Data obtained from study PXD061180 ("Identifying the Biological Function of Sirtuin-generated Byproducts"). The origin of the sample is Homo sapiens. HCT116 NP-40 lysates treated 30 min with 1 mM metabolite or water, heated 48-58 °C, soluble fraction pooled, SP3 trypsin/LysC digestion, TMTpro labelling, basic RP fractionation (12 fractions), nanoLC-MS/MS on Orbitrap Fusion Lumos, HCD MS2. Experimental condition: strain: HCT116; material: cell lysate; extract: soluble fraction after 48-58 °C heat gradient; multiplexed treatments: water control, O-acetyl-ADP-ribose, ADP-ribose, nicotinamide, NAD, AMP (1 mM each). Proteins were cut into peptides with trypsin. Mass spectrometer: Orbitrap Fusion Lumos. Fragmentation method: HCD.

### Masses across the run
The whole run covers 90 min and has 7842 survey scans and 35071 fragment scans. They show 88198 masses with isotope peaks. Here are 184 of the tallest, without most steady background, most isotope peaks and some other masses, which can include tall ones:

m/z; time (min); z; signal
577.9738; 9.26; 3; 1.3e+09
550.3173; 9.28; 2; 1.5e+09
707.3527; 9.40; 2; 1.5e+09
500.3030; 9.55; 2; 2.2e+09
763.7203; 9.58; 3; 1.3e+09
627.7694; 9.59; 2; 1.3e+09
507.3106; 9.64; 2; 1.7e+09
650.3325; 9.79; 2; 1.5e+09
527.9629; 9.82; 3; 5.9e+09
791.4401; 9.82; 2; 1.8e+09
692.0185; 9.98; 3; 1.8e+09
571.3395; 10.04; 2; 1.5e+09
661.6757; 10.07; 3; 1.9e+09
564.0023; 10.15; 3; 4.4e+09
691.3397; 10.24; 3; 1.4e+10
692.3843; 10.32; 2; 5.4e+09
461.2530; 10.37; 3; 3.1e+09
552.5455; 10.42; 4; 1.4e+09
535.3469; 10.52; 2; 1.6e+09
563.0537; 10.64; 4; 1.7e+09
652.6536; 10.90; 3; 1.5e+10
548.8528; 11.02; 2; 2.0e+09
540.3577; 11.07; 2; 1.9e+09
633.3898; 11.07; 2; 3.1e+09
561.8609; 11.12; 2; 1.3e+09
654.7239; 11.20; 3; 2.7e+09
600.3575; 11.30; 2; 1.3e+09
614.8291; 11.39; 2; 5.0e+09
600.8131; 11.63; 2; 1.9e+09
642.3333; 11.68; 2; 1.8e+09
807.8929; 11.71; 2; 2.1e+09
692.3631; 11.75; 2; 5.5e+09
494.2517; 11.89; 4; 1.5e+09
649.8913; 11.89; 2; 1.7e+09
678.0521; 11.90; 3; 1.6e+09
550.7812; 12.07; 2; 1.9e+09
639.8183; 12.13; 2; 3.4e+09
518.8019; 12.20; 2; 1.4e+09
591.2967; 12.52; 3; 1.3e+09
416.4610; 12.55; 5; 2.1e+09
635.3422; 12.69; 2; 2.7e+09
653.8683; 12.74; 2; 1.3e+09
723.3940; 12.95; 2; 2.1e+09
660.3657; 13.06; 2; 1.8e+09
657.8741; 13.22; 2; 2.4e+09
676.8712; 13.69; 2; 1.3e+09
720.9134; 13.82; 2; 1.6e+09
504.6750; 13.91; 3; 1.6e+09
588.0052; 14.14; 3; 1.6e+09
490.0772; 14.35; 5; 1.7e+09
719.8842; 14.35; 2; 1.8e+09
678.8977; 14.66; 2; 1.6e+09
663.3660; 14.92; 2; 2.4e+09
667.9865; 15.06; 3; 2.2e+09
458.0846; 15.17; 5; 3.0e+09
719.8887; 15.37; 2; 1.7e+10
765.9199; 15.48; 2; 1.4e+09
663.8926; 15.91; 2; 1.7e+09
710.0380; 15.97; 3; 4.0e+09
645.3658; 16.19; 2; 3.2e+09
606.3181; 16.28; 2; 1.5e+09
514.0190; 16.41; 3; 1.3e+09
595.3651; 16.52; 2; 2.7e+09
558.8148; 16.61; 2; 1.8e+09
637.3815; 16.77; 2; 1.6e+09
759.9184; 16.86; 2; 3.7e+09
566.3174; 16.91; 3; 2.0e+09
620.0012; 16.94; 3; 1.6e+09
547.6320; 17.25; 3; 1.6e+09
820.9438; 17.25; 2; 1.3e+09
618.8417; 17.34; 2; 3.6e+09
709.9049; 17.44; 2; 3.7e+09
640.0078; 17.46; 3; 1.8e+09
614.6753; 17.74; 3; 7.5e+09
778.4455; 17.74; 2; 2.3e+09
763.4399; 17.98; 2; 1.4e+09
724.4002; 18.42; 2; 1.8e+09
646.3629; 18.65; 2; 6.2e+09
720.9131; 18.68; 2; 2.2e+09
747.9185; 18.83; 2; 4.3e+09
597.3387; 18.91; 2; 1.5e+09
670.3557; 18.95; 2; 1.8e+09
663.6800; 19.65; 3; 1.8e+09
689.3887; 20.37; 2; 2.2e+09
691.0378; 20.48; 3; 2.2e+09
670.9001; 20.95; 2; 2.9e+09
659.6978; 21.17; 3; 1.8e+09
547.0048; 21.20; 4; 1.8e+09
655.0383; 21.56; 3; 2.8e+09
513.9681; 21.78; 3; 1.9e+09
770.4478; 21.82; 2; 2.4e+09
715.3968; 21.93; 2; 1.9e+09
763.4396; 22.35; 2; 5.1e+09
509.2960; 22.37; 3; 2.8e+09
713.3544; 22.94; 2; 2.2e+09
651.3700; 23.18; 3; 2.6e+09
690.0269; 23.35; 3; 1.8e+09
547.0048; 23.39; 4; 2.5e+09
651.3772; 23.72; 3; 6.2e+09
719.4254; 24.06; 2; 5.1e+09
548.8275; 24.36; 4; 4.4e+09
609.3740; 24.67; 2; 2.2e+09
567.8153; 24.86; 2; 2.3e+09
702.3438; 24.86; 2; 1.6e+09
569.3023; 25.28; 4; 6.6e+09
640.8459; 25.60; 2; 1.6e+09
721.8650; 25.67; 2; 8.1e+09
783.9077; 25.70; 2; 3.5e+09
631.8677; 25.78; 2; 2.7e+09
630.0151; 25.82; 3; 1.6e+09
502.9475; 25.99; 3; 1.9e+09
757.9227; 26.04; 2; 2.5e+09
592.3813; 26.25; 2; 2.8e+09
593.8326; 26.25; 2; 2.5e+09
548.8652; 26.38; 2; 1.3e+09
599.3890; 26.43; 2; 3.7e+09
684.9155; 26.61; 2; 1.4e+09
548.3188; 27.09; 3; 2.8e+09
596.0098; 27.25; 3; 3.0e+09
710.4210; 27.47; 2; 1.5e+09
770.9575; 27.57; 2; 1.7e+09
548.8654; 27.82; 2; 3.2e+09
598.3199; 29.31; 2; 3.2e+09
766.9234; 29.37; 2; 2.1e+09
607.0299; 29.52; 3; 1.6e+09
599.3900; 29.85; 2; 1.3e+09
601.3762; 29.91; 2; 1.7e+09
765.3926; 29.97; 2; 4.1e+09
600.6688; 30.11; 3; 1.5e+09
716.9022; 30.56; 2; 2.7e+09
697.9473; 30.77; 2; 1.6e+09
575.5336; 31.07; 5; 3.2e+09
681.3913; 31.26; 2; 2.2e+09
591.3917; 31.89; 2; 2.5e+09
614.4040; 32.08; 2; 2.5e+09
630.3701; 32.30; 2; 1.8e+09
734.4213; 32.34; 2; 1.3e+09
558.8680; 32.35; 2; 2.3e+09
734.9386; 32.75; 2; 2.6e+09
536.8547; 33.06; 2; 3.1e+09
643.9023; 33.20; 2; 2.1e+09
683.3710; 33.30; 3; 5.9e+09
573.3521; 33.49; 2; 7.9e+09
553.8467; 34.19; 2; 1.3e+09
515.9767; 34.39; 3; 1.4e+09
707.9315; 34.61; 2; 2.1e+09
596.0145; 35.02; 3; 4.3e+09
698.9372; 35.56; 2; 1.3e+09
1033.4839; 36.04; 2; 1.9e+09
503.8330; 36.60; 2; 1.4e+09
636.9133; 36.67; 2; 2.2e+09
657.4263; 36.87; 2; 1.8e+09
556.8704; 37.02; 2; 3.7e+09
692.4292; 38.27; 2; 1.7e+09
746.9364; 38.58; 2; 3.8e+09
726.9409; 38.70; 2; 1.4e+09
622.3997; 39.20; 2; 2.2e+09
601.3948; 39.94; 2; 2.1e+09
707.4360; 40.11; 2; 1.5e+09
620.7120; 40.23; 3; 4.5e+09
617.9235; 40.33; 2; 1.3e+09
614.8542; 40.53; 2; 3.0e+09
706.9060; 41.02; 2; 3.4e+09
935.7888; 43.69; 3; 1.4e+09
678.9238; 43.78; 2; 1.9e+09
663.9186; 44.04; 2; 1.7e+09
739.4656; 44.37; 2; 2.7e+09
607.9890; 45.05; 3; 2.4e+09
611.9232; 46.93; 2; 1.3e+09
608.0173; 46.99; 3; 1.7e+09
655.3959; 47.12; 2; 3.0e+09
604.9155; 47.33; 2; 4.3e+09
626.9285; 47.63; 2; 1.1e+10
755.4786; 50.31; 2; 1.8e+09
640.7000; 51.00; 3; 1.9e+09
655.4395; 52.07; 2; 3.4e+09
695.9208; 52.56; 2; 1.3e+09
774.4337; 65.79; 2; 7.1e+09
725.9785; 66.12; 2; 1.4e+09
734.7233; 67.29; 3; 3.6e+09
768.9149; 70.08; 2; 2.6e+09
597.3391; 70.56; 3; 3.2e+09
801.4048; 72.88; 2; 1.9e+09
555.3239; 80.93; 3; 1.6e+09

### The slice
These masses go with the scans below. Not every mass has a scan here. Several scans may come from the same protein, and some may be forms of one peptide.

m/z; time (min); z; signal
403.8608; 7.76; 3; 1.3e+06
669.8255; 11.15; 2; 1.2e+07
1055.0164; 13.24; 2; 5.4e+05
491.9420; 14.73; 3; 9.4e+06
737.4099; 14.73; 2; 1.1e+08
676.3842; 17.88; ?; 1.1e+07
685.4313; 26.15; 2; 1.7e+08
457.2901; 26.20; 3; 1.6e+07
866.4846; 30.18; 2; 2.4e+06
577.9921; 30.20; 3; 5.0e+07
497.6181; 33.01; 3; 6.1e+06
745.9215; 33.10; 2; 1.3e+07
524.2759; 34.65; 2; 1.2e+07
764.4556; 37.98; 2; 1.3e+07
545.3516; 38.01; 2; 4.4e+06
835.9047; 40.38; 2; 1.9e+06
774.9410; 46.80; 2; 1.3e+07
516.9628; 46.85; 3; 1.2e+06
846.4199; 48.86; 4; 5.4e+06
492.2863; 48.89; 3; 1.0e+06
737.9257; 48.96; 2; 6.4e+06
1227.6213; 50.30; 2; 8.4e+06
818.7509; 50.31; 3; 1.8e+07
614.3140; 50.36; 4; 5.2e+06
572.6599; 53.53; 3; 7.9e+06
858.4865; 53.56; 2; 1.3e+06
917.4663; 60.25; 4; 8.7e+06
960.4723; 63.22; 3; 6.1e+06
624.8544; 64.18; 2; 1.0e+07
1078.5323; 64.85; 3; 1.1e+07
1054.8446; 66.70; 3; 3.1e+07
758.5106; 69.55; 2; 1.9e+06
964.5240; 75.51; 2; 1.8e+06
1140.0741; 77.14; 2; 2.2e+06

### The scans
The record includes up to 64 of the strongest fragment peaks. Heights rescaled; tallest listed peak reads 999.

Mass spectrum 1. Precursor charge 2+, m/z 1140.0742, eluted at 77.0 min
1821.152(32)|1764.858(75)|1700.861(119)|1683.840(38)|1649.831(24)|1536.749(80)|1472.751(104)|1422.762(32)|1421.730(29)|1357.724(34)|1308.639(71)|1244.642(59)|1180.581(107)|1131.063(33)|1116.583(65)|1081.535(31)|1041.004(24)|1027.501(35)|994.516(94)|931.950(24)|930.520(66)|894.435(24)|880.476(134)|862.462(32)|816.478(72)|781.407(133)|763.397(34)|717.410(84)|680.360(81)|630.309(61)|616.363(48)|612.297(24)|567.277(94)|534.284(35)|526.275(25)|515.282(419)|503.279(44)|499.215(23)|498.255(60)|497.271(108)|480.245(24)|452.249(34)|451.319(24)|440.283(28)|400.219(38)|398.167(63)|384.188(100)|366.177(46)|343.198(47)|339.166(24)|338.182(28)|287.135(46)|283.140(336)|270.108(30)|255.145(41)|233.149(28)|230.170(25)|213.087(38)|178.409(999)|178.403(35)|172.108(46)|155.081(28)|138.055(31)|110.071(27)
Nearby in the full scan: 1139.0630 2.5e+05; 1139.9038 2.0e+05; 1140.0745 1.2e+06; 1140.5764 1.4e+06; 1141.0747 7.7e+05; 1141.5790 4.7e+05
Assigned peaks: 515.282 [y5], 283.140 [int. PGQ], 880.476 [b5], 781.407 [b4], 1700.861 [b13-CH4SO], 497.271 [y5-H2O], 1180.581 [b8], 1472.751 [b11-CH4SO], 384.188 [int. PGQT], 994.516 [b6], 567.277 [b2], 717.410 [b4-CH4SO], 680.360 [b3], 1536.749 [b11], 1764.858 [b13], 816.478 [b5-CH4SO], 1308.639 [b9], 930.520 [b6-CH4SO], 1116.583 [b8-CH4SO], 398.167 [int. DPGQ], 630.309 [y6], 498.255 [y5-NH3], 1244.642 [b9-CH4SO], 616.363 [b3-CH4SO], 343.198 [y3-H2O], 287.135 [int. GQT], 503.279 [b2-CH4SO], 400.219 [y4-H2O], 763.397 [b4-H2O], 1357.724 [b10-CH4SO], 452.249 [b1], 1131.063 [parent-H2O²⁺], 862.462 [b5-H2O], 270.108 [int. DPG], 1421.730 [b10], 233.149 [y2], 1649.831 [b12], 612.297 [y6-H2O]
Peptide matches:
* [TMTpro]-M[Oxidation]DLTVNGEQLDLDPGQTL | high

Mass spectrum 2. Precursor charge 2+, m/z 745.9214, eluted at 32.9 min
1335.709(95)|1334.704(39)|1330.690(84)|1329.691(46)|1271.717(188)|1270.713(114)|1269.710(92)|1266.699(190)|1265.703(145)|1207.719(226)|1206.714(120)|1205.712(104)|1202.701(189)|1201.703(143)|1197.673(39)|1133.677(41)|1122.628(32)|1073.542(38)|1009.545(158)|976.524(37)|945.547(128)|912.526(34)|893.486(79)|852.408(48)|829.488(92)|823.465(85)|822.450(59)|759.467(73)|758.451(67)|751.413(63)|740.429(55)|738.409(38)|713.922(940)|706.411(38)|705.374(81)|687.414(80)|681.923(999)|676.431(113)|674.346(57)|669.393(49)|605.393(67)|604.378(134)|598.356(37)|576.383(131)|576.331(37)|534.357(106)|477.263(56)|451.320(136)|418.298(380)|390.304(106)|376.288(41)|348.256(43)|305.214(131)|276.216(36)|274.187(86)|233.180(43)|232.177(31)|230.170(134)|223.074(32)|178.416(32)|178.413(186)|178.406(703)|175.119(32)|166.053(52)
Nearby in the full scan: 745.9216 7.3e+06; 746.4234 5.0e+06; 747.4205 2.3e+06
Assigned peaks: 713.922 [parent-CH4SO²⁺], 418.298 [b1], 1009.545 [y6-CH4SO], 451.320 [y1], 604.378 [b2], 576.383 [a2], 305.214 [tag ion], 676.431 [y4-CH4SO], 534.357 [y2-CH4SO], 390.304 [a1], 829.488 [b5-CH4SO], 823.465 [y5-CH4SO], 687.414 [b3-CH4SO], 893.486 [b5], 605.393 [y3-CH4SO], 758.451 [b4-CH4SO], 751.413 [b3], 822.450 [b4], 740.429 [y4], 669.393 [y3], 1073.542 [y6], 598.356 [y2], 976.524 [b6-CH4SO]
Peptide matches:
* [TMTpro]-LWM[Oxidation]AAM[Oxidation]K[TMTpro] | high

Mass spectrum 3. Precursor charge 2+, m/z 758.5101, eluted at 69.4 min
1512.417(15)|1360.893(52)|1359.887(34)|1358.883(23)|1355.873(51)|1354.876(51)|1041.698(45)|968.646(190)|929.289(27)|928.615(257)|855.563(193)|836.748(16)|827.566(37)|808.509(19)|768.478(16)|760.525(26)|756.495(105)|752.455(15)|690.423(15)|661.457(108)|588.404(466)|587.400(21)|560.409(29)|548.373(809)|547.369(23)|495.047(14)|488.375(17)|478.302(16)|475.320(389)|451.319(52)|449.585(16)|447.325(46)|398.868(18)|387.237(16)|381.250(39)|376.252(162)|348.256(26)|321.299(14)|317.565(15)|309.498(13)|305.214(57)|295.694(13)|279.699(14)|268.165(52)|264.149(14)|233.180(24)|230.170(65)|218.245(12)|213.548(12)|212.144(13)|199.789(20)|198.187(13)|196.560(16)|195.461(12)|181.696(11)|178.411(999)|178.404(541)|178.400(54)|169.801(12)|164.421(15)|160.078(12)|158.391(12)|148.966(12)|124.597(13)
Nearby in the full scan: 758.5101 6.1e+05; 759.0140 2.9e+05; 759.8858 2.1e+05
Assigned peaks: 548.373 [y2], 588.404 [b3], 475.320 [b2], 928.615 [y6], 855.563 [b6], 968.646 [b7], 376.252 [b1], 661.457 [y3], 756.495 [b5], 305.214 [tag ion], 268.165 [int. PAV], 451.319 [y1], 447.325 [a2], 1041.698 [y7], 381.250 [int. VLPA], 827.566 [a6], 560.409 [a3], 348.256 [a1], 760.525 [y4], 478.302 [int. PAVIP]
Peptide matches:
* [TMTpro]-AVLPAVIPK[TMTpro] | high

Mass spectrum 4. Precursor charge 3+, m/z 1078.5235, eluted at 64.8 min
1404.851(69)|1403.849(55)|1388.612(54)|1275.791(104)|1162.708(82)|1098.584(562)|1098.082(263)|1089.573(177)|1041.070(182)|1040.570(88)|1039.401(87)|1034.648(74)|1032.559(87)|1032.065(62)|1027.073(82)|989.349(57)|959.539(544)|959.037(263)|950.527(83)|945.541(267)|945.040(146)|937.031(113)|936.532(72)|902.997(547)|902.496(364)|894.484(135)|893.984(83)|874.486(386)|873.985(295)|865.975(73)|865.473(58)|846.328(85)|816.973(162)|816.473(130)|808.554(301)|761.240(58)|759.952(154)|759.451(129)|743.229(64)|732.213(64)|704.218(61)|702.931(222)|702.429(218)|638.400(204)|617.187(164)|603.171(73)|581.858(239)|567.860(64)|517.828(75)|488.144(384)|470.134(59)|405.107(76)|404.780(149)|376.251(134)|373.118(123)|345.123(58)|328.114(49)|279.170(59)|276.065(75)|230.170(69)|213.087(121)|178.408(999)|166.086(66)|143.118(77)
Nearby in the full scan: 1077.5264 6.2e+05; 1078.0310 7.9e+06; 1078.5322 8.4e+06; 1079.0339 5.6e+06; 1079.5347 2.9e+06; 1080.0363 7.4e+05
Assigned peaks: 1098.584 [b15²⁺ isotope], 902.997 [b12²⁺ isotope], 959.539 [b13²⁺ isotope], 874.486 [b11²⁺ isotope], 488.144 [int. DPDC[Carbamidomethyl]], 902.496 [b12²⁺], 808.554 [b2], 873.985 [b11²⁺], 959.037 [b13²⁺], 1098.082 [b15²⁺], 581.858 [b6²⁺], 702.931 [b8²⁺ isotope], 702.429 [b8²⁺], 638.400 [b7²⁺], 1041.070 [b14²⁺ isotope], 1089.573 [b15-NH3²⁺], 617.187 [int. PDC[Carbamidomethyl]DE], 816.973 [b10²⁺ isotope], 759.952 [b9²⁺ isotope], 404.780 [b2²⁺], 894.484 [b12-NH3²⁺ isotope], 376.251 [b1], 816.473 [b10²⁺], 759.451 [b9²⁺], 373.118 [int. PDC[Carbamidomethyl]], 1275.791 [b7], 1040.570 [b14²⁺], 1032.559 [b14-NH3²⁺ isotope], 1039.401 [y9], 950.527 [b13-NH3²⁺], 893.984 [b12-NH3²⁺], 1162.708 [b6], 405.107 [int. C[Carbamidomethyl]DE], 517.828 [b4²⁺], 1034.648 [b4], 865.975 [b11-NH3²⁺ isotope], 1404.851 [b8 isotope], 166.086 [y1], 1032.065 [b14-NH3²⁺], 704.218 [int. PDC[Carbamidomethyl]DES], 279.170 [y2], 865.473 [b11-NH3²⁺], 1403.849 [b8], 328.114 [int. DPD]
Peptide matches:
* [TMTpro]-AK[TMTpro]PEGALQNNDGLYDPDC[Carbamidomethyl]DESGLF | high

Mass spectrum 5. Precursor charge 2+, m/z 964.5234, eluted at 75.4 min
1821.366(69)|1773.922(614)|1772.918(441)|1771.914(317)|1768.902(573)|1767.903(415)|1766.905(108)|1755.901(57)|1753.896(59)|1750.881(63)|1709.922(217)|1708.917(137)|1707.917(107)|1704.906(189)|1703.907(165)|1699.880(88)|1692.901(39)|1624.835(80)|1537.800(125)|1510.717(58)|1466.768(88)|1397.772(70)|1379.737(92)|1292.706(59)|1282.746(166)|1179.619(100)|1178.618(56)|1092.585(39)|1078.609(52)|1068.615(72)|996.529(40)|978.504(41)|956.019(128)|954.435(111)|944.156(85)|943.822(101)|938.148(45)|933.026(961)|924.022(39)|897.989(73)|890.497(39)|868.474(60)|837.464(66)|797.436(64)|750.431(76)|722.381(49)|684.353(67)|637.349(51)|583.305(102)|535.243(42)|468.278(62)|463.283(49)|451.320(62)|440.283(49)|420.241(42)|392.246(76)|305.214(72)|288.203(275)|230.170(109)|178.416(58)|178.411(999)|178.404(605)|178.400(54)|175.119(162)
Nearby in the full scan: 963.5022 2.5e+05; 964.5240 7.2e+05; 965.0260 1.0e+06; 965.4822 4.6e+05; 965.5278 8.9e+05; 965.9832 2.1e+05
Assigned peaks: 288.203 [y2], 175.119 [y1], 956.019 [parent-NH3²⁺], 750.431 [b5], 392.246 [b1], 305.214 [tag ion], 837.464 [b6], 1178.618 [y10], 1078.609 [b8], 637.349 [b4], 722.381 [y6], 463.283 [b2], 978.504 [y8]
Peptide matches:
* [TMTpro]-SASSLSLQQAFSELR | fairly high

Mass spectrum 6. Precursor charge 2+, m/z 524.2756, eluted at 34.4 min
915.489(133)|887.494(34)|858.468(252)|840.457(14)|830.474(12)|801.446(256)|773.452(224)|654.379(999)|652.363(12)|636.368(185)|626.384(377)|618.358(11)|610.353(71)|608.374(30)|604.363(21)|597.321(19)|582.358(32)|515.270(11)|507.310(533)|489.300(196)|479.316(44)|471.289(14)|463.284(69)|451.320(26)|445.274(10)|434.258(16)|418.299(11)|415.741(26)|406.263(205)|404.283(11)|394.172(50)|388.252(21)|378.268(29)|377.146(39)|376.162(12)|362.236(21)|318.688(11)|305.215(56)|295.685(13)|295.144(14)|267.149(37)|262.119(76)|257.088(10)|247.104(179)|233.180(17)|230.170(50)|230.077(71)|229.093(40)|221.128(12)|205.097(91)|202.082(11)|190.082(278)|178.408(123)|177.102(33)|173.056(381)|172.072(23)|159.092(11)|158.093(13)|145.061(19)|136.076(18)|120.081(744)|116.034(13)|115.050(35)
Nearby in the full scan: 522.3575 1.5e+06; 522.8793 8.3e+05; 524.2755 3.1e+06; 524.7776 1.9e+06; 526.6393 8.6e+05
Assigned peaks: 654.379 [b3], 120.081 [immonium F], 507.310 [b2], 173.056 [y2-NH3], 626.384 [a3], 190.082 [y2], 801.446 [b4], 858.468 [b5], 773.452 [a4], 406.263 [b1], 489.300 [b2-H2O], 636.368 [b3-H2O], 247.104 [y3], 915.489 [b6], 205.097 [int. FG], 262.119 [int. FGG], 230.077 [y3-NH3], 305.215 [tag ion], 394.172 [y4], 479.316 [a2], 229.093 [y3-H2O], 377.146 [y4-NH3], 267.149 [int. FF-CO], 115.050 [y1-H2O], 887.494 [a6], 177.102 [int. FG-CO], 378.268 [a1], 172.072 [y2-H2O], 840.457 [b5-H2O], 295.144 [int. FF], 116.034 [y1-NH3], 376.162 [y4-H2O], 830.474 [a5], 515.270 [parent-H2O²⁺]
Peptide matches:
* [TMTpro]-TTFFGGN | high

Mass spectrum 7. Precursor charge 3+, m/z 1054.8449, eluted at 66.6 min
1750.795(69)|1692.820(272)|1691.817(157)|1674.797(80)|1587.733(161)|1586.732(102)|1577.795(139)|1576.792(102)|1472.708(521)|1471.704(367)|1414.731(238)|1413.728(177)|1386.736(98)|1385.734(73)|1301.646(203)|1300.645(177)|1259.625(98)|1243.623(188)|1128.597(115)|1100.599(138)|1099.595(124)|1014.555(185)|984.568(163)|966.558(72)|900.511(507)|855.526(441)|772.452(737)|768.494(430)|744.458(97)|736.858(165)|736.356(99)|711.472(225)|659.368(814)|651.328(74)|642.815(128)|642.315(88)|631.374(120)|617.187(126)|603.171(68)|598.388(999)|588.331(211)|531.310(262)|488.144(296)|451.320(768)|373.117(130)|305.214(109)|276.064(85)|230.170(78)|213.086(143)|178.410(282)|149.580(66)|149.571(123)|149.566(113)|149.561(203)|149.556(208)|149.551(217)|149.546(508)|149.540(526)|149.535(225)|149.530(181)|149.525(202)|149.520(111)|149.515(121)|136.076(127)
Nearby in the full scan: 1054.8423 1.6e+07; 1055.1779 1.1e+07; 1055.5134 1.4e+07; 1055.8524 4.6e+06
Assigned peaks: 598.388 [y2], 659.368 [b4], 451.320 [y1], 772.452 [b5], 1472.708 [y10 isotope], 900.511 [b6], 855.526 [y5], 768.494 [y4], 1471.704 [y10], 488.144 [int. DPDC[Carbamidomethyl]], 1692.820 [b13 isotope], 531.310 [b2], 1414.731 [b11 isotope], 711.472 [y3], 588.331 [b3], 1301.646 [b10 isotope], 1243.623 [b9], 1014.555 [b7], 1413.728 [b11], 1300.645 [b10], 736.858 [y10²⁺ isotope], 984.568 [y6], 1587.733 [y11 isotope], 1691.817 [b13], 213.086 [int. DP], 1577.795 [b12 isotope], 1100.599 [a8], 373.117 [int. PDC[Carbamidomethyl]], 136.076 [immonium Y], 617.187 [int. PDC[Carbamidomethyl]DE], 1099.595 [y7], 631.374 [a4], 1128.597 [b8], 305.214 [tag ion], 1586.732 [y11], 1576.792 [b12], 736.356 [y10²⁺], 1386.736 [a11 isotope], 1259.625 [y8], 744.458 [a5], 276.064 [int. DC[Carbamidomethyl]], 1674.797 [b13-NH3], 1385.734 [a11], 966.558 [y6-H2O]
Peptide matches:
* [TMTpro]-PEGALQNNDGLYDPDC[Carbamidomethyl]DESGLFK[TMTpro] | high

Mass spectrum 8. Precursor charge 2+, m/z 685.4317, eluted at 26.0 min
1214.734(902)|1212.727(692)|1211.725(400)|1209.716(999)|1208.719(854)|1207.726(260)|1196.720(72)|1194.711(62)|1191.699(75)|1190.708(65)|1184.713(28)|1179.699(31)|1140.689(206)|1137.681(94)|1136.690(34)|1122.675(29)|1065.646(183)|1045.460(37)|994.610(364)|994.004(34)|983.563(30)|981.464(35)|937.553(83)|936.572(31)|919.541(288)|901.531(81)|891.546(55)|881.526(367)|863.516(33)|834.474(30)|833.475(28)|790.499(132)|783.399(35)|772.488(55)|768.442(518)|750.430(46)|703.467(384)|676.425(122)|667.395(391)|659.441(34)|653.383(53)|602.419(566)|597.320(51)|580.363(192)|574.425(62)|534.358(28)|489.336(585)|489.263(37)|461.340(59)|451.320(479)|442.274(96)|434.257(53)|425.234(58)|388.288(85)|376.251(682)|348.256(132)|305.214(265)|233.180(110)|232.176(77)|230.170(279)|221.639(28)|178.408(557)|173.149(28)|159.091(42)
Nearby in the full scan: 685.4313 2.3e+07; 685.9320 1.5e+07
Assigned peaks: 376.251 [b1], 489.336 [b2], 602.419 [b3], 768.442 [y4], 451.320 [y1], 667.395 [y3], 703.467 [b4], 881.526 [y5], 994.610 [y6], 919.541 [b6], 305.214 [tag ion], 580.363 [y2], 348.256 [a1], 790.499 [b5], 676.425 [parent-H2O²⁺], 901.531 [b6-H2O], 574.425 [a3], 461.340 [a2], 772.488 [b5-H2O], 891.546 [a6], 750.430 [y4-H2O], 863.516 [y5-H2O]
Peptide matches:
* [TMTpro]-ALLTSEK[TMTpro] | high

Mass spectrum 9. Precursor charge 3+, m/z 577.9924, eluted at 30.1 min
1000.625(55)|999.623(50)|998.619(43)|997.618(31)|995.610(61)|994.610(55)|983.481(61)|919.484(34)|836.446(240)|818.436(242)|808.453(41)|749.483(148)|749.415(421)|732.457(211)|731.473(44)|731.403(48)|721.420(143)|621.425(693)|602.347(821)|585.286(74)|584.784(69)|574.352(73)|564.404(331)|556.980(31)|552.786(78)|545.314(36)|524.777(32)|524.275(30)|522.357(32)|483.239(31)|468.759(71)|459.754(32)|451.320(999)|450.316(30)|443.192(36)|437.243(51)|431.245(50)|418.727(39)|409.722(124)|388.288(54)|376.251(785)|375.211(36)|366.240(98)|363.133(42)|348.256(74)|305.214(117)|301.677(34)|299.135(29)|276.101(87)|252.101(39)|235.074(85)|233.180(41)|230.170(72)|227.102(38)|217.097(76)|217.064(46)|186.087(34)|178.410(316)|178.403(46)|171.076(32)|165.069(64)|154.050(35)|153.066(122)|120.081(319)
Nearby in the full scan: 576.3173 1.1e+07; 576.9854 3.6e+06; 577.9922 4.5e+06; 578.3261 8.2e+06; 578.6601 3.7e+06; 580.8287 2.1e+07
Assigned peaks: 451.320 [y1], 602.347 [b3], 376.251 [b1], 621.425 [y3], 749.415 [b4], 564.404 [y2], 120.081 [immonium F], 818.436 [b5-H2O], 836.446 [b5], 732.457 [y4-NH3], 749.483 [y4], 721.420 [a4], 305.214 [tag ion], 276.101 [int. M[Oxidation]Q], 235.074 [int. SM[Oxidation]], 348.256 [a1], 574.352 [a3], 983.481 [b6], 731.403 [b4-H2O], 217.064 [int. SM[Oxidation]-H2O], 731.473 [y4-H2O], 363.133 [int. SM[Oxidation]Q], 808.453 [a5], 227.102 [int. PE], 186.087 [int. QG], 919.484 [b6-CH4SO]
Peptide matches:
* [TMTpro]-APEFSM[Oxidation]QGLK[TMTpro] | high

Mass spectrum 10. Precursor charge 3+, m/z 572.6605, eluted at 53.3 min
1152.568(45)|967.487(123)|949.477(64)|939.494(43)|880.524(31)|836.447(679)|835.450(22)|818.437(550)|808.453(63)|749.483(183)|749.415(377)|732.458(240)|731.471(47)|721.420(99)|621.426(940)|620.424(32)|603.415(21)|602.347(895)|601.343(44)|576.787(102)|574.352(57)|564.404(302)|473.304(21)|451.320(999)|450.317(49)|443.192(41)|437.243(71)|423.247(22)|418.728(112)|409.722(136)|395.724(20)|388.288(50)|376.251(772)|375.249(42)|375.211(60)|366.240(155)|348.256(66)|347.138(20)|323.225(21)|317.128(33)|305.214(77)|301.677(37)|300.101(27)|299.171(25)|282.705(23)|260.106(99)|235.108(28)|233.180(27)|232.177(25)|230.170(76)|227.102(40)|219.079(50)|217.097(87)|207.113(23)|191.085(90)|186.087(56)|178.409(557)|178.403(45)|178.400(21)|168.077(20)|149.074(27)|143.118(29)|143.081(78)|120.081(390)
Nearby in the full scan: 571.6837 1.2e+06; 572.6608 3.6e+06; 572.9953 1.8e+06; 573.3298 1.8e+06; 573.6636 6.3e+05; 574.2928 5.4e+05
Against scan 9, this peptide measures about 16.00 Da lighter. Shared peaks include scan 9's b1, b3, b4, b5, y1, y2, y3 and y4. Moved by the same mass: that scan's b6 to 967.487.
Assigned peaks: 451.320 [y1], 621.426 [y3], 602.347 [b3], 376.251 [b1], 836.447 [b5], 818.437 [b5-H2O], 120.081 [immonium F], 749.415 [b4], 564.404 [y2], 732.458 [y4-NH3], 749.483 [y4], 967.487 [b6], 721.420 [a4], 260.106 [int. MQ], 191.085 [int. SM-CO], 217.097 [int. FS-H2O], 305.214 [tag ion], 348.256 [a1], 949.477 [b6-H2O], 808.453 [a5], 574.352 [a3], 186.087 [int. QG], 219.079 [int. SM], 731.471 [y4-H2O], 1152.568 [b8], 939.494 [a6], 375.249 [y4²⁺], 227.102 [int. PE], 317.128 [int. MQG], 880.524 [y5], 235.108 [int. FS], 299.171 [int. QGL], 207.113 [int. FS-CO], 282.705 [y2²⁺], 603.415 [y3-H2O], 473.304 [b2], 347.138 [int. SMQ]
Peptide matches:
* [TMTpro]-APEFSMQGLK[TMTpro] | high

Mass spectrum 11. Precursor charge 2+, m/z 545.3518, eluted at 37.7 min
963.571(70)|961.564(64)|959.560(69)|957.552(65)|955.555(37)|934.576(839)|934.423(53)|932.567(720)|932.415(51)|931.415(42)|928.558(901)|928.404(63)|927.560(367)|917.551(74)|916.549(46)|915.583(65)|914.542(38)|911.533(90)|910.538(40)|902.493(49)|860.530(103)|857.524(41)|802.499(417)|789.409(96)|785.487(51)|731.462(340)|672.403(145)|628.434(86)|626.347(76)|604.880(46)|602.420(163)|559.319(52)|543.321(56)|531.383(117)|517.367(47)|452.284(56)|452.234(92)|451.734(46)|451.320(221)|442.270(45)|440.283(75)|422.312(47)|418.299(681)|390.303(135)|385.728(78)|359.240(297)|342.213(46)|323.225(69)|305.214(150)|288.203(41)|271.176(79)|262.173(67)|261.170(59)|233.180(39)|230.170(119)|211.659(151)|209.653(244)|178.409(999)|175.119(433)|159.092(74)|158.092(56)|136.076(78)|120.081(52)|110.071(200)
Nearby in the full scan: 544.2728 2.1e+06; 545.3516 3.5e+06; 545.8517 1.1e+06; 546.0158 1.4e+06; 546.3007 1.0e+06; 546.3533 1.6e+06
Assigned peaks: 418.299 [b1], 175.119 [y1], 802.499 [b5], 731.462 [b4], 359.240 [y3], 602.420 [b3], 305.214 [tag ion], 672.403 [y6], 390.303 [a1], 531.383 [b2], 271.176 [y2-NH3], 915.583 [b6], 158.092 [y1-NH3], 559.319 [y5], 342.213 [y3-NH3], 288.203 [y2]
Peptide matches:
* [TMTpro]-ILAEAIR | high

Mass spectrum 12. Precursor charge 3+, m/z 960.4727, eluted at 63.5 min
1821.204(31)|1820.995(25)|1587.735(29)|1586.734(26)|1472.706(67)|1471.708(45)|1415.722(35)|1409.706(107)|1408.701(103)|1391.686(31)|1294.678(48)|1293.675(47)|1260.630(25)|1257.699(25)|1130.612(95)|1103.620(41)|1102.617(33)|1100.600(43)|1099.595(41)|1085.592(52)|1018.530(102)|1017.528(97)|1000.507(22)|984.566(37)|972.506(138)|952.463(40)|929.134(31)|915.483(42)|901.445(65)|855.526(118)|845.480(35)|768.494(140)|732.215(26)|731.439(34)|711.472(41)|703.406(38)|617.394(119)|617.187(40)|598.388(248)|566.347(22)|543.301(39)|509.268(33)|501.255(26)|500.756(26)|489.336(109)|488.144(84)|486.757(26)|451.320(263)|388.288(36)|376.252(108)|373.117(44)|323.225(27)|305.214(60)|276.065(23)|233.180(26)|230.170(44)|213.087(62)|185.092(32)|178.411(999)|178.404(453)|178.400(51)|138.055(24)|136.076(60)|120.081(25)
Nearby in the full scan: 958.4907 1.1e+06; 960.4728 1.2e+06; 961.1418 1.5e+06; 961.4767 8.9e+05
Against scan 7, this peptide measures about 283.12 Da lighter. Shared peaks include that scan's y2, y3, y4, y5, y6, y7, y10 and y11. Moved by the same mass: that scan's b4 to 376.252 (b1 here), b5 to 489.336 (b2 here), b6 to 617.394 (b3 here), b7 to 731.439 (b4 here), b8 to 845.480 (b5 here).
Assigned peaks: 451.320 [y1], 598.388 [y2], 768.494 [y4], 617.394 [b3], 855.526 [y5], 489.336 [b2], 376.252 [b1], 1409.706 [b10 isotope], 1408.701 [b10], 1018.530 [b7 isotope], 1017.528 [b7], 1130.612 [b8], 488.144 [int. DPDC[Carbamidomethyl]], 1472.706 [y10 isotope], 136.076 [immonium Y], 305.214 [tag ion], 1294.678 [b9 isotope], 1293.675 [b9], 1471.708 [y10], 373.117 [int. PDC[Carbamidomethyl]], 1100.600 [y7 isotope], 1103.620 [a8 isotope], 1099.595 [y7], 711.472 [y3], 617.187 [int. PDC[Carbamidomethyl]DE], 984.566 [y6], 845.480 [b5], 731.439 [b4], 1102.617 [a8], 1391.686 [b10-NH3], 1587.735 [y11 isotope], 1586.734 [y11], 120.081 [immonium F], 1000.507 [b7-NH3]
Peptide matches:
* [TMTpro]-ALQNNDGLYDPDC[Carbamidomethyl]DESGLFK[TMTpro] | high

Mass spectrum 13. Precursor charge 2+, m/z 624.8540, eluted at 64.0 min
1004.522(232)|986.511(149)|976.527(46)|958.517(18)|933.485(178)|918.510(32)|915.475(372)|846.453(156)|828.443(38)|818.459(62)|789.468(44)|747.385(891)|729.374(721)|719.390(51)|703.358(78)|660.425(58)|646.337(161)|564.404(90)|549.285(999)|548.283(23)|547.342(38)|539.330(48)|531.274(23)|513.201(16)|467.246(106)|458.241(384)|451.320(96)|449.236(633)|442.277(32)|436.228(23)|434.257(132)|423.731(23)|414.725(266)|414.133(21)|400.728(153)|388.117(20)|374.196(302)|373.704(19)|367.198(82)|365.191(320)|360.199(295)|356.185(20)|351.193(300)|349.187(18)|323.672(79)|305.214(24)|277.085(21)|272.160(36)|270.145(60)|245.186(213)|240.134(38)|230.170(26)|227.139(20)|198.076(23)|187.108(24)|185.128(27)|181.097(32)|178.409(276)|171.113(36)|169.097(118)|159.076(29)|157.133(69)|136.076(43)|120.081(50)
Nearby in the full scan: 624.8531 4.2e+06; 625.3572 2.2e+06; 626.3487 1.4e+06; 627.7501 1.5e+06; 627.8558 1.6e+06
Assigned peaks: 549.285 [b2], 747.385 [b4], 729.374 [b4-H2O], 915.475 [b6-H2O], 1004.522 [b7], 245.186 [y2], 933.485 [b6], 646.337 [b3], 846.453 [b5], 986.511 [b7-H2O], 434.257 [b1], 169.097 [int. VS-H2O], 157.133 [int. AL-CO], 818.459 [a5], 719.390 [a4], 976.527 [a7], 828.443 [b5-H2O], 272.160 [int. SAL], 159.076 [int. SA], 185.128 [int. AL], 187.108 [int. VS], 305.214 [tag ion], 531.274 [b2-H2O]
Peptide matches:
* [TMTpro]-EDPTVSALL | high

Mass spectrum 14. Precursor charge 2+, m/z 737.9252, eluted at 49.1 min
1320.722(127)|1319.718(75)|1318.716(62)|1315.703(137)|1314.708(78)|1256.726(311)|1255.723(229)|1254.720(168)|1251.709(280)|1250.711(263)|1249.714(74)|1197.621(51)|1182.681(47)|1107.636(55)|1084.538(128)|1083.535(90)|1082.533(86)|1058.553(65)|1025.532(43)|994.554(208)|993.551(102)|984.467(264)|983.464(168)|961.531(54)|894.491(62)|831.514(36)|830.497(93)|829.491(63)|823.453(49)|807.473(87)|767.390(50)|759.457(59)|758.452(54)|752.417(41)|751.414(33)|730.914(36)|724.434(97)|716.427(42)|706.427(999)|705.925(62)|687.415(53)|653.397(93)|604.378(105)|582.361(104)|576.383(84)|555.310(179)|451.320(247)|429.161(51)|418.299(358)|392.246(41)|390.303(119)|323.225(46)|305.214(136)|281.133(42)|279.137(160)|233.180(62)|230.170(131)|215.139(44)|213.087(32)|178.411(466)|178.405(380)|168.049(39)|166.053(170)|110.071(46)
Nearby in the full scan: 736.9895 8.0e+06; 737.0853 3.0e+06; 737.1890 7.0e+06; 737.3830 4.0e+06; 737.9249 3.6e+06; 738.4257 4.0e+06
Against scan 2, this peptide measures about 15.99 Da lighter. The peaks in common include scan 2's b1, b2, b3 and y1. Shifted by that mass: scan 2's y2 to 582.361, y3 to 653.397, y4 to 724.434.
Assigned peaks: 706.427 [y4-H2O], 418.299 [b1], 451.320 [y1], 305.214 [tag ion], 390.303 [a1], 604.378 [b2], 582.361 [y2], 993.551 [y6-CH4SO], 724.434 [y4], 653.397 [y3], 807.473 [y5-CH4SO], 576.383 [a2], 829.491 [b5-CH4SO], 705.925 [parent-CH4SO²⁺], 758.452 [b4-CH4SO], 687.415 [b3-CH4SO], 751.414 [b3]
Peptide matches:
* [TMTpro]-LWM[Oxidation]AAMK[TMTpro] | high

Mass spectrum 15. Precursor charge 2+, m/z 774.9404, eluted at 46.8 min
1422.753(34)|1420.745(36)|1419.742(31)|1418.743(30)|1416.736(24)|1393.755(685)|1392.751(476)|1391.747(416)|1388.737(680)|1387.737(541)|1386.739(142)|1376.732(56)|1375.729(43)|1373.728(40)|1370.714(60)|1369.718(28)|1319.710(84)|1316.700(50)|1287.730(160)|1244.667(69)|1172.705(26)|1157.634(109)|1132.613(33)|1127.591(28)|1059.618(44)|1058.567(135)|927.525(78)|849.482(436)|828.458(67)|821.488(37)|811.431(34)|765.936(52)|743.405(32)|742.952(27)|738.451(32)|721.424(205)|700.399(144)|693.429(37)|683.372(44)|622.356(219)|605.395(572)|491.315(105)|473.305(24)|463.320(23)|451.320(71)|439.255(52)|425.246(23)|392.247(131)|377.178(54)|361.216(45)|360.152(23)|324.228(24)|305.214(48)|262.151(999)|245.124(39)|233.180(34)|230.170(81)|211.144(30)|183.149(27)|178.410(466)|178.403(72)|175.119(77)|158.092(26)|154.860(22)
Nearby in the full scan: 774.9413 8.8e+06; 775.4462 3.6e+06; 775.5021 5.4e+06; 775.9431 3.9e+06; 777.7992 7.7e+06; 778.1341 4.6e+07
Assigned peaks: 262.151 [y2], 849.482 [b5], 622.356 [b3], 721.424 [b4], 1287.730 [b9], 700.399 [y6], 1058.567 [y9], 392.247 [b1], 1157.634 [y10], 491.315 [b2], 927.525 [y8], 175.119 [y1], 828.458 [y7], 377.178 [y3], 439.255 [int. PLLD], 765.936 [parent-H2O²⁺], 305.214 [tag ion], 1059.618 [b7], 683.372 [y6-NH3], 245.124 [y2-NH3], 693.429 [a4], 821.488 [a5], 811.431 [y7-NH3], 1172.705 [b8], 158.092 [y1-NH3], 324.228 [int. PLL], 473.305 [b2-H2O], 463.320 [a2], 360.152 [y3-NH3]
Peptide matches:
* [TMTpro]-SVMVQPLLDSR | high

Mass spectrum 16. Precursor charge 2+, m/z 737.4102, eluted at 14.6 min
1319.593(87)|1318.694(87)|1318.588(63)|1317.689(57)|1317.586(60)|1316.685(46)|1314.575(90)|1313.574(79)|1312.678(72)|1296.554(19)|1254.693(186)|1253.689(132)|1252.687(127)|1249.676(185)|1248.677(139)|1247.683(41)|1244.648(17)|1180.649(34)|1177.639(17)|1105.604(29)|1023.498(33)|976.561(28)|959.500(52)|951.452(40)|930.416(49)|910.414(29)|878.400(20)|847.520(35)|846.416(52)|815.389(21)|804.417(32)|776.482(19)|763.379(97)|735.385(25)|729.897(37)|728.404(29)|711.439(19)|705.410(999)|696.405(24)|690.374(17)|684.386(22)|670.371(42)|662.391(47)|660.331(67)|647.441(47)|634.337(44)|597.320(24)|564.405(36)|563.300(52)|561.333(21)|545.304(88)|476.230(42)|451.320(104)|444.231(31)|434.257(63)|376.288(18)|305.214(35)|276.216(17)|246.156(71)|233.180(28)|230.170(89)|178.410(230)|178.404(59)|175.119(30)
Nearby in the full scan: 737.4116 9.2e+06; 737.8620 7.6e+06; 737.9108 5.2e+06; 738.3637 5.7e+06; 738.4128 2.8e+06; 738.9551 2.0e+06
Assigned peaks: 705.410 [parent-CH4SO²⁺], 451.320 [y1], 763.379 [b4], 434.257 [b1], 846.416 [b5-CH4SO], 959.500 [b6-CH4SO], 563.300 [b2], 647.441 [y3-CH4SO], 634.337 [b3], 564.405 [y2], 305.214 [tag ion], 847.520 [y5-CH4SO], 1023.498 [b6], 910.414 [b5], 728.404 [parent-H2O²⁺], 976.561 [y6-CH4SO], 735.385 [a4], 711.439 [y3], 776.482 [y4-CH4SO]
Peptide matches:
* [TMTpro]-EEAEM[Oxidation]LK[TMTpro] | fairly high

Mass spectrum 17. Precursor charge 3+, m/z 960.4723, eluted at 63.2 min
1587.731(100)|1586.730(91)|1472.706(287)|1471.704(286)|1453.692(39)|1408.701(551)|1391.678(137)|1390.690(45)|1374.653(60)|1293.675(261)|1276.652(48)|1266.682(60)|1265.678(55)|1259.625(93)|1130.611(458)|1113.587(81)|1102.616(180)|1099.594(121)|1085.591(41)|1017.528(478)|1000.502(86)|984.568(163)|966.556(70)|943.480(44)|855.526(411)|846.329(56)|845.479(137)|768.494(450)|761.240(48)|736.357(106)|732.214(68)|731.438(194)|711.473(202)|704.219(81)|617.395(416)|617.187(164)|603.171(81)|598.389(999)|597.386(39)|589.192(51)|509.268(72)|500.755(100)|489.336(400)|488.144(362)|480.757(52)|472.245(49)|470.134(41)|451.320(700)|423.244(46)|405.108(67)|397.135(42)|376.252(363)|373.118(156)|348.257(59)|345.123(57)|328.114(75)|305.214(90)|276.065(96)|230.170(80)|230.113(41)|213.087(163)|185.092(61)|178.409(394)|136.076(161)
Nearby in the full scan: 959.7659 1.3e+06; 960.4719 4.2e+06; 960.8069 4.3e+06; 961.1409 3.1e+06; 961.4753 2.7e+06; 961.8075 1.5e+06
Same precursor as scan 12 and at about the same time. The peaks in common include that scan's y2, y3, y4, y5, y6, y7, y10 and y11.
Assigned peaks: 598.389 [y2], 451.320 [y1], 1408.701 [b10], 1017.528 [b7], 1130.611 [b8], 768.494 [y4], 617.395 [b3], 855.526 [y5], 489.336 [b2], 376.252 [b1], 488.144 [int. DPDC[Carbamidomethyl]], 1472.706 [y10 isotope], 1471.704 [y10], 1293.675 [b9], 711.473 [y3], 731.438 [b4], 1102.616 [a8], 617.187 [int. PDC[Carbamidomethyl]DE], 213.087 [int. DP], 984.568 [y6], 136.076 [immonium Y], 373.118 [int. PDC[Carbamidomethyl]], 1391.678 [b10-NH3], 845.479 [b5], 1099.594 [y7], 736.357 [y10²⁺], 1587.731 [y11 isotope], 276.065 [int. DC[Carbamidomethyl]], 1259.625 [y8], 1586.730 [y11], 305.214 [tag ion], 1000.502 [b7-NH3], 1113.587 [b8-NH3], 704.219 [int. PDC[Carbamidomethyl]DES], 328.114 [int. DPD], 966.556 [y6-H2O], 405.108 [int. C[Carbamidomethyl]DE], 185.092 [int. DP-CO], 1374.653 [y9], 1266.682 [a9 isotope], 348.257 [a1], 1265.678 [a9], 1276.652 [b9-NH3], 1390.690 [b10-H2O], 943.480 [b6-NH3], 1453.692 [y10-H2O]
Peptide matches:
* [TMTpro]-ALQNNDGLYDPDC[Carbamidomethyl]DESGLFK[TMTpro] | high

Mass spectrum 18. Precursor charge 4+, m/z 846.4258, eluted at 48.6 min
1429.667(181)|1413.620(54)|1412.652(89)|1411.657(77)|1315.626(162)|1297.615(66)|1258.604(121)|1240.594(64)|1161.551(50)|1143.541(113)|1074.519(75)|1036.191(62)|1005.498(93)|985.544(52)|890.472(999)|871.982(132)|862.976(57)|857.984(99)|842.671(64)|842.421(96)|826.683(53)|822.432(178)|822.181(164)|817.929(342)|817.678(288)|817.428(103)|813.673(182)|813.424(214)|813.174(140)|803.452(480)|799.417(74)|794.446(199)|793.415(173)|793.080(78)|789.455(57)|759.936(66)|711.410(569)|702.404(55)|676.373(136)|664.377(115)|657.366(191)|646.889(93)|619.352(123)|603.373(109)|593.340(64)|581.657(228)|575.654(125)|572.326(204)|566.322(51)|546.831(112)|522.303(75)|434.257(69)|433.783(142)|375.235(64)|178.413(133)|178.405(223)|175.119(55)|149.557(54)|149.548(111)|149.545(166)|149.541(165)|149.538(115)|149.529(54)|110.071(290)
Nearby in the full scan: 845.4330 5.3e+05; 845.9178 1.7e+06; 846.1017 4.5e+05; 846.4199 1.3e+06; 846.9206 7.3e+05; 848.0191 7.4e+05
Assigned peaks: 890.472 [y8], 711.410 [b7²⁺], 803.452 [b9²⁺], 110.071 [immonium H], 581.657 [b10³⁺], 794.446 [b9-H2O²⁺], 657.366 [b12³⁺], 1429.667 [y14-H3PO4], 793.415 [y7], 1315.626 [y13-H3PO4], 433.783 [b2²⁺], 676.373 [b13³⁺], 871.982 [b10²⁺], 619.352 [b11³⁺], 1258.604 [y12-H3PO4], 664.377 [y6], 546.831 [b4²⁺], 603.373 [b5²⁺], 646.889 [b6²⁺], 1005.498 [y9], 1074.519 [y10-H3PO4], 522.303 [y4], 434.257 [b1], 759.936 [b8²⁺], 375.235 [y3], 593.340 [y5], 862.976 [b10-H2O²⁺], 702.404 [b7-H2O²⁺], 175.119 [y1], 985.544 [b12²⁺], 1161.551 [y11-H3PO4]
Peptide matches:
* [TMTpro]-EK[TMTpro]PELSEPSHLNGPSS[Phospho]DPEAAFLSR | fairly high
* [TMTpro]-EK[TMTpro]PELSEPSHLNGPS[Phospho]SDPEAAFLSR | very low
Localization is not certain.

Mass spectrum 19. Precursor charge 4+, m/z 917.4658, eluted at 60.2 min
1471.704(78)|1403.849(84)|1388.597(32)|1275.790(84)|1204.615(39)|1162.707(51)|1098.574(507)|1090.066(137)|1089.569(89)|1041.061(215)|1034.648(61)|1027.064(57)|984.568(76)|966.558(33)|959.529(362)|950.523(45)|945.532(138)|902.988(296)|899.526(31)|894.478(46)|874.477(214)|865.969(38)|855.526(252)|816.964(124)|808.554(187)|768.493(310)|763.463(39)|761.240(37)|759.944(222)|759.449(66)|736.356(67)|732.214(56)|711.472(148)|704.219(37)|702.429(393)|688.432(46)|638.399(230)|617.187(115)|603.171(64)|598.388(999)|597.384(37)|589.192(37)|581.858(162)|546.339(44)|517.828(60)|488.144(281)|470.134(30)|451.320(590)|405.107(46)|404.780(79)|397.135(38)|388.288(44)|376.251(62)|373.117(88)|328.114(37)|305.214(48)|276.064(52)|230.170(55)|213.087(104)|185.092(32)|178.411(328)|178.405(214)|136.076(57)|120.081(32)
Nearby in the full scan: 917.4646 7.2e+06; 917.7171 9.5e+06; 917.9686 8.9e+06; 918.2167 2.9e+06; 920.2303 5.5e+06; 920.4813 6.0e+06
Against scan 4, the neutral mass is about 433.29 Da heavier. Recurring here: that scan's b4²⁺, b6, b6²⁺, b7, b7²⁺, b8, b8²⁺ and b9²⁺.
Assigned peaks: 598.388 [y2], 451.320 [y1], 1098.574 [b15²⁺], 702.429 [b8²⁺], 959.529 [b13²⁺], 768.493 [y4], 902.988 [b12²⁺], 488.144 [int. DPDC[Carbamidomethyl]], 855.526 [y5], 638.399 [b7²⁺], 1041.061 [b14²⁺], 874.477 [b11²⁺], 808.554 [b2], 581.858 [b6²⁺], 711.472 [y3], 1090.066 [b15-NH3²⁺], 816.964 [b10²⁺], 617.187 [int. PDC[Carbamidomethyl]DE], 213.087 [int. DP], 1089.569 [b15-H2O²⁺], 373.117 [int. PDC[Carbamidomethyl]], 1403.849 [b8], 1275.790 [b7], 404.780 [b2²⁺], 1471.704 [y10], 984.568 [y6], 736.356 [y10²⁺], 759.449 [b9²⁺], 376.251 [b1], 1034.648 [b4], 517.828 [b4²⁺], 136.076 [immonium Y], 276.064 [int. DC[Carbamidomethyl]], 1162.707 [b6], 305.214 [tag ion], 894.478 [b12-NH3²⁺], 405.107 [int. C[Carbamidomethyl]DE], 950.523 [b13-H2O²⁺], 546.339 [b5²⁺], 1204.615 [b17²⁺], 865.969 [b11-NH3²⁺], 328.114 [int. DPD], 704.219 [int. PDC[Carbamidomethyl]DES], 966.558 [y6-H2O], 120.081 [immonium F], 185.092 [int. DP-CO]
Peptide matches:
* [TMTpro]-AK[TMTpro]PEGALQNN[Deamidated]DGLYDPDC[Carbamidomethyl]DESGLFK[TMTpro] | low
* [TMTpro]-AK[TMTpro]PEGALQN[Deamidated]NDGLYDPDC[Carbamidomethyl]DESGLFK[TMTpro] | low
Localization is not certain.

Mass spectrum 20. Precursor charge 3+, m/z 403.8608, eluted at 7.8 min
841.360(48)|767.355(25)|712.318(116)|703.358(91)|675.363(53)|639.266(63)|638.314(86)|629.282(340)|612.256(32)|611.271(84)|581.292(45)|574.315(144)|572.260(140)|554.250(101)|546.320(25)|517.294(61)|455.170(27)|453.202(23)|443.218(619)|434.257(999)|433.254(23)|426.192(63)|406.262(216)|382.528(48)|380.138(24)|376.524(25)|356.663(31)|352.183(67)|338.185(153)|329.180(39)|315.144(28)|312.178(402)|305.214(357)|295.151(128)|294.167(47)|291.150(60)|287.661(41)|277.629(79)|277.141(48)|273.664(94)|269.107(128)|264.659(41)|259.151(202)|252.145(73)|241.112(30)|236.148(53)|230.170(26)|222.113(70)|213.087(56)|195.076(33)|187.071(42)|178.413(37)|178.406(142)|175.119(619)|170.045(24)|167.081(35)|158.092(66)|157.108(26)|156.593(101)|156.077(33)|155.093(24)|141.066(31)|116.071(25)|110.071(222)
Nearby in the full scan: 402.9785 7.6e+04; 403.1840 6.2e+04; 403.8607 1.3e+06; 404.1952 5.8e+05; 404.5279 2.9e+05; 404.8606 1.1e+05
Assigned peaks: 434.257 [b1], 175.119 [y1], 443.218 [y3], 312.178 [y2], 305.214 [tag ion], 629.282 [y5], 110.071 [immonium H], 406.262 [a1], 574.315 [b3-CH4SO], 572.260 [y4], 295.151 [y2-NH3], 269.107 [int. MH], 712.318 [y6-CH4SO], 554.250 [y4-H2O], 156.593 [y2²⁺], 703.358 [b4-CH4SO], 638.314 [b3], 611.271 [y5-H2O], 277.629 [y4-H2O²⁺], 222.113 [y3²⁺], 158.092 [y1-NH3], 426.192 [y3-NH3], 517.294 [b2-CH4SO], 382.528 [parent-CH4SO³⁺], 294.167 [y2-H2O], 581.292 [b2], 187.071 [int. GE], 612.256 [y5-NH3], 241.112 [int. MH-CO], 315.144 [y5²⁺], 455.170 [int. GEMH], 157.108 [y1-H2O], 767.355 [b4]
Peptide matches:
* [TMTpro]-EM[Oxidation]GEMHR | high

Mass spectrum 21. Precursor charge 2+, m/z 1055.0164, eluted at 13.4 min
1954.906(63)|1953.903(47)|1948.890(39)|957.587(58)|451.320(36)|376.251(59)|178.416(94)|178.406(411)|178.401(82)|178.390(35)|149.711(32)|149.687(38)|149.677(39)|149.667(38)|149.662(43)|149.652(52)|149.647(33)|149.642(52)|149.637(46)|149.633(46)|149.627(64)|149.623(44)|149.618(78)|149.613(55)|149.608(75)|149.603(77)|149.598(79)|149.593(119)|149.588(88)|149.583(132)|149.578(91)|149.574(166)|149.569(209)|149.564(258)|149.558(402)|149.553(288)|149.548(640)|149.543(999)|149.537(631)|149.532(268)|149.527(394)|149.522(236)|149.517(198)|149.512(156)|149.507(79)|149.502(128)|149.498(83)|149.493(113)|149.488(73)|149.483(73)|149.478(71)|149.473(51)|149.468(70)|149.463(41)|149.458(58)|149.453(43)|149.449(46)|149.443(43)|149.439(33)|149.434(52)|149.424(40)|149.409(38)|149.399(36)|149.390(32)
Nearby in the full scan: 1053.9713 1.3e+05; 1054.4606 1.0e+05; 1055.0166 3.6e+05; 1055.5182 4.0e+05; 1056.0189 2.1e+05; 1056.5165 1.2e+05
Assigned peaks: none
Peptide matches: not identified

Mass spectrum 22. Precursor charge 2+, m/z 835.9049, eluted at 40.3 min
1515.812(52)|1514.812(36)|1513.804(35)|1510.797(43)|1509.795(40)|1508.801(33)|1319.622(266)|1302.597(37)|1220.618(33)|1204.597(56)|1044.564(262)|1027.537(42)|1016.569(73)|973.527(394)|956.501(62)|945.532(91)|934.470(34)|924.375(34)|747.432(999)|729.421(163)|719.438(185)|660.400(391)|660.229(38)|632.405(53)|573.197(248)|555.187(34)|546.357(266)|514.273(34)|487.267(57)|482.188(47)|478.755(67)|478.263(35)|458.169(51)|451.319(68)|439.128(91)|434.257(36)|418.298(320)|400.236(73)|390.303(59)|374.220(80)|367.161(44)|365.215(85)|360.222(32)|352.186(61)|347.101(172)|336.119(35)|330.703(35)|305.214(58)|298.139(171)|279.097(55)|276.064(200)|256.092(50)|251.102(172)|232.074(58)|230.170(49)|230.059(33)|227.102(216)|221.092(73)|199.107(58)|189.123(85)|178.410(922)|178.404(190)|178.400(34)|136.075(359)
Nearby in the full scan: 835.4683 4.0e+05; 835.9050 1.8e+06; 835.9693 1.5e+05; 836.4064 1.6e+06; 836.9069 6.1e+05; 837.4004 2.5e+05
Assigned peaks: 747.432 [b4], 973.527 [b6], 660.400 [b3], 136.075 [immonium Y], 418.298 [b1], 546.357 [b2], 1319.622 [b9], 1044.564 [b7], 573.197 [int. PEAC[Carbamidomethyl]D], 227.102 [int. PE], 276.064 [int. C[Carbamidomethyl]D], 719.438 [a4], 251.102 [int. DY-CO], 347.101 [int. AC[Carbamidomethyl]D], 298.139 [int. PEA], 729.421 [b4-H2O], 945.532 [a6], 439.128 [int. C[Carbamidomethyl]DY], 189.123 [y2], 221.092 [int. YG], 1016.569 [a7], 956.501 [b6-NH3], 352.186 [y3], 390.303 [a1], 305.214 [tag ion], 232.074 [int. AC[Carbamidomethyl]], 199.107 [int. PE-CO], 1204.597 [b8], 279.097 [int. DY], 632.405 [a3], 458.169 [int. PEAC[Carbamidomethyl]], 1027.537 [b7-NH3], 1302.597 [b9-NH3], 336.119 [int. DYG], 924.375 [y8]
Peptide matches:
* [TMTpro]-LQNSPEAC[Carbamidomethyl]DYGL | high

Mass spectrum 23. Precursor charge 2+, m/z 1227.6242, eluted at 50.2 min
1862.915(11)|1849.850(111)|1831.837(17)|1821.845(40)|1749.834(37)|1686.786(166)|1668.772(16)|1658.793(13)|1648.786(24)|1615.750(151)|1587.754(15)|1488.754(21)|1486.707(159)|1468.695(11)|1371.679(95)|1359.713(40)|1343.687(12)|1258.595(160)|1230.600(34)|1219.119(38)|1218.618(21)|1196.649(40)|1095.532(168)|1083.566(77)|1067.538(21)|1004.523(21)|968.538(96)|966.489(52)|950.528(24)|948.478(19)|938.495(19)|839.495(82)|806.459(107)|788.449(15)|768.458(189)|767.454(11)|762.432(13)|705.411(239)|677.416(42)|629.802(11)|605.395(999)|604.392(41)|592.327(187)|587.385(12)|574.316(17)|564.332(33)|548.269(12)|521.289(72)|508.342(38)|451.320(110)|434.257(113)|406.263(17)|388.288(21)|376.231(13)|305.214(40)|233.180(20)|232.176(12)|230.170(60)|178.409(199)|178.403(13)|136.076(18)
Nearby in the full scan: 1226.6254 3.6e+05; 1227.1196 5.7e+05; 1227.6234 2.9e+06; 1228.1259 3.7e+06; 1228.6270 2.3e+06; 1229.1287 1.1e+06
Assigned peaks: 605.395 [y3], 705.411 [b4], 768.458 [y4], 592.327 [b3], 1095.532 [b7], 1686.786 [b12], 1258.595 [b8], 1486.707 [b10], 1615.750 [b11], 434.257 [b1], 1849.850 [b13], 451.320 [y1], 806.459 [b5], 968.538 [y6], 1371.679 [b9], 839.495 [y5], 1083.566 [y7], 521.289 [b2], 966.489 [b6], 677.416 [a4], 1196.649 [y8], 1359.713 [y9], 305.214 [tag ion], 1821.845 [a13], 1219.119 [parent-NH3²⁺], 508.342 [y2], 1749.834 [y12], 1230.600 [a8], 564.332 [a3], 1648.786 [y11], 950.528 [y6-H2O], 1067.538 [a7], 1488.754 [y10], 1218.618 [parent-H2O²⁺], 938.495 [a6], 948.478 [b6-H2O], 136.076 [immonium Y], 574.316 [b3-H2O], 406.263 [a1], 1831.837 [b13-H2O], 1668.772 [b12-H2O], 1587.754 [a11], 788.449 [b5-H2O], 1658.793 [a12], 1343.687 [a9], 587.385 [y3-H2O], 1862.915 [y13], 1468.695 [b10-H2O]
Peptide matches:
* [TMTpro]-ESAITC[Carbamidomethyl]EYLDEAYPGK[TMTpro] | high

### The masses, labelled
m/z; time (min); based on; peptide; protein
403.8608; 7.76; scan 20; [TMTpro]-EM[Oxidation]GEMHR; EPCAM
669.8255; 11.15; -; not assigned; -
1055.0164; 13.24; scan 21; not assigned; -
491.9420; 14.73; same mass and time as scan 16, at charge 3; [TMTpro]-EEAEM[Oxidation]LK[TMTpro]; WNK1 (or a close relative)
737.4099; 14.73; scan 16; [TMTpro]-EEAEM[Oxidation]LK[TMTpro]; WNK1 (or a close relative)
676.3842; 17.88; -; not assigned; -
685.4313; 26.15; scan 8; [TMTpro]-ALLTSEK[TMTpro]; GSTO1
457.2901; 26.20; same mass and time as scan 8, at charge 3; [TMTpro]-ALLTSEK[TMTpro]; GSTO1
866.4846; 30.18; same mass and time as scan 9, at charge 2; [TMTpro]-APEFSM[Oxidation]QGLK[TMTpro]; EPCAM
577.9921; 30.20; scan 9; [TMTpro]-APEFSM[Oxidation]QGLK[TMTpro]; EPCAM
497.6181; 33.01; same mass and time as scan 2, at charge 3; [TMTpro]-LWM[Oxidation]AAM[Oxidation]K[TMTpro]; GSTO1
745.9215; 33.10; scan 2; [TMTpro]-LWM[Oxidation]AAM[Oxidation]K[TMTpro]; GSTO1
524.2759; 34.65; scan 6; [TMTpro]-TTFFGGN; GSTO1
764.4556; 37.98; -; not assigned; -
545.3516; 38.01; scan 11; [TMTpro]-ILAEAIR; PRPS1 (or a close relative)
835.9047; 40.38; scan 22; [TMTpro]-LQNSPEAC[Carbamidomethyl]DYGL; GSTO1
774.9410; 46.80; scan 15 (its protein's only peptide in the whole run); [TMTpro]-SVMVQPLLDSR; SPRY4 (rests on one peptide)
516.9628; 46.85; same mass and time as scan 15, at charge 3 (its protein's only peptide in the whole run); [TMTpro]-SVMVQPLLDSR; SPRY4 (rests on one peptide)
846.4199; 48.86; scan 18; [TMTpro]-EK[TMTpro]PELSEPSHLNGPSS[Phospho]DPEAAFLSR (site uncertain); WNK1
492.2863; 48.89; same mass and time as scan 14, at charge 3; [TMTpro]-LWM[Oxidation]AAMK[TMTpro]; GSTO1
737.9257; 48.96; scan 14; [TMTpro]-LWM[Oxidation]AAMK[TMTpro]; GSTO1
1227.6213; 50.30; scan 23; [TMTpro]-ESAITC[Carbamidomethyl]EYLDEAYPGK[TMTpro]; GSTO1
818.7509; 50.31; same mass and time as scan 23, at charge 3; [TMTpro]-ESAITC[Carbamidomethyl]EYLDEAYPGK[TMTpro]; GSTO1
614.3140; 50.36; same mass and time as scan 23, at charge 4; [TMTpro]-ESAITC[Carbamidomethyl]EYLDEAYPGK[TMTpro]; GSTO1
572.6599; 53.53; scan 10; [TMTpro]-APEFSMQGLK[TMTpro]; EPCAM
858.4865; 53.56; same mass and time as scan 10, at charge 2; [TMTpro]-APEFSMQGLK[TMTpro]; EPCAM
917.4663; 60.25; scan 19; [TMTpro]-AK[TMTpro]PEGALQNN[Deamidated]DGLYDPDC[Carbamidomethyl]DESGLFK[TMTpro] (site uncertain); EPCAM
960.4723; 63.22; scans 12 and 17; [TMTpro]-ALQNNDGLYDPDC[Carbamidomethyl]DESGLFK[TMTpro]; EPCAM
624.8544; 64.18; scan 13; [TMTpro]-EDPTVSALL; GSTO1
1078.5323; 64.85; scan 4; [TMTpro]-AK[TMTpro]PEGALQNNDGLYDPDC[Carbamidomethyl]DESGLF; EPCAM
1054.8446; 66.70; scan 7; [TMTpro]-PEGALQNNDGLYDPDC[Carbamidomethyl]DESGLFK[TMTpro]; EPCAM
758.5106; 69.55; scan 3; [TMTpro]-AVLPAVIPK[TMTpro]; WNK1
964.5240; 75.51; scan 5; [TMTpro]-SASSLSLQQAFSELR; WNK1
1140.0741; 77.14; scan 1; [TMTpro]-M[Oxidation]DLTVNGEQLDLDPGQTL; EPCAM

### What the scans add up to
- Scans 1, 4, 7, 9, 10, 12, 17, 19 and 20: 7 peptides of Epithelial cell adhesion molecule (EPCAM, P16422). These scans cover residues 82-106, 231-248, 256-265 and 304-310 of its 314 residues.
- Scans 2, 6, 8, 13, 14, 22 and 23: 6 peptides of Glutathione S-transferase omega-1 (GSTO1, P78417). These scans cover residues 85-100, 162-168, 201-220 and 230-241 of its 241 residues.
- Scans 3, 5, 16 and 18: 4 peptides of Serine/threonine-protein kinase WNK1 (WNK1, Q9H4A3). These scans cover residues 267-273, 1297-1311, 1987-1995 and 1997-2021 of its 2382 residues. 1 of the peptides could also come from a close relative.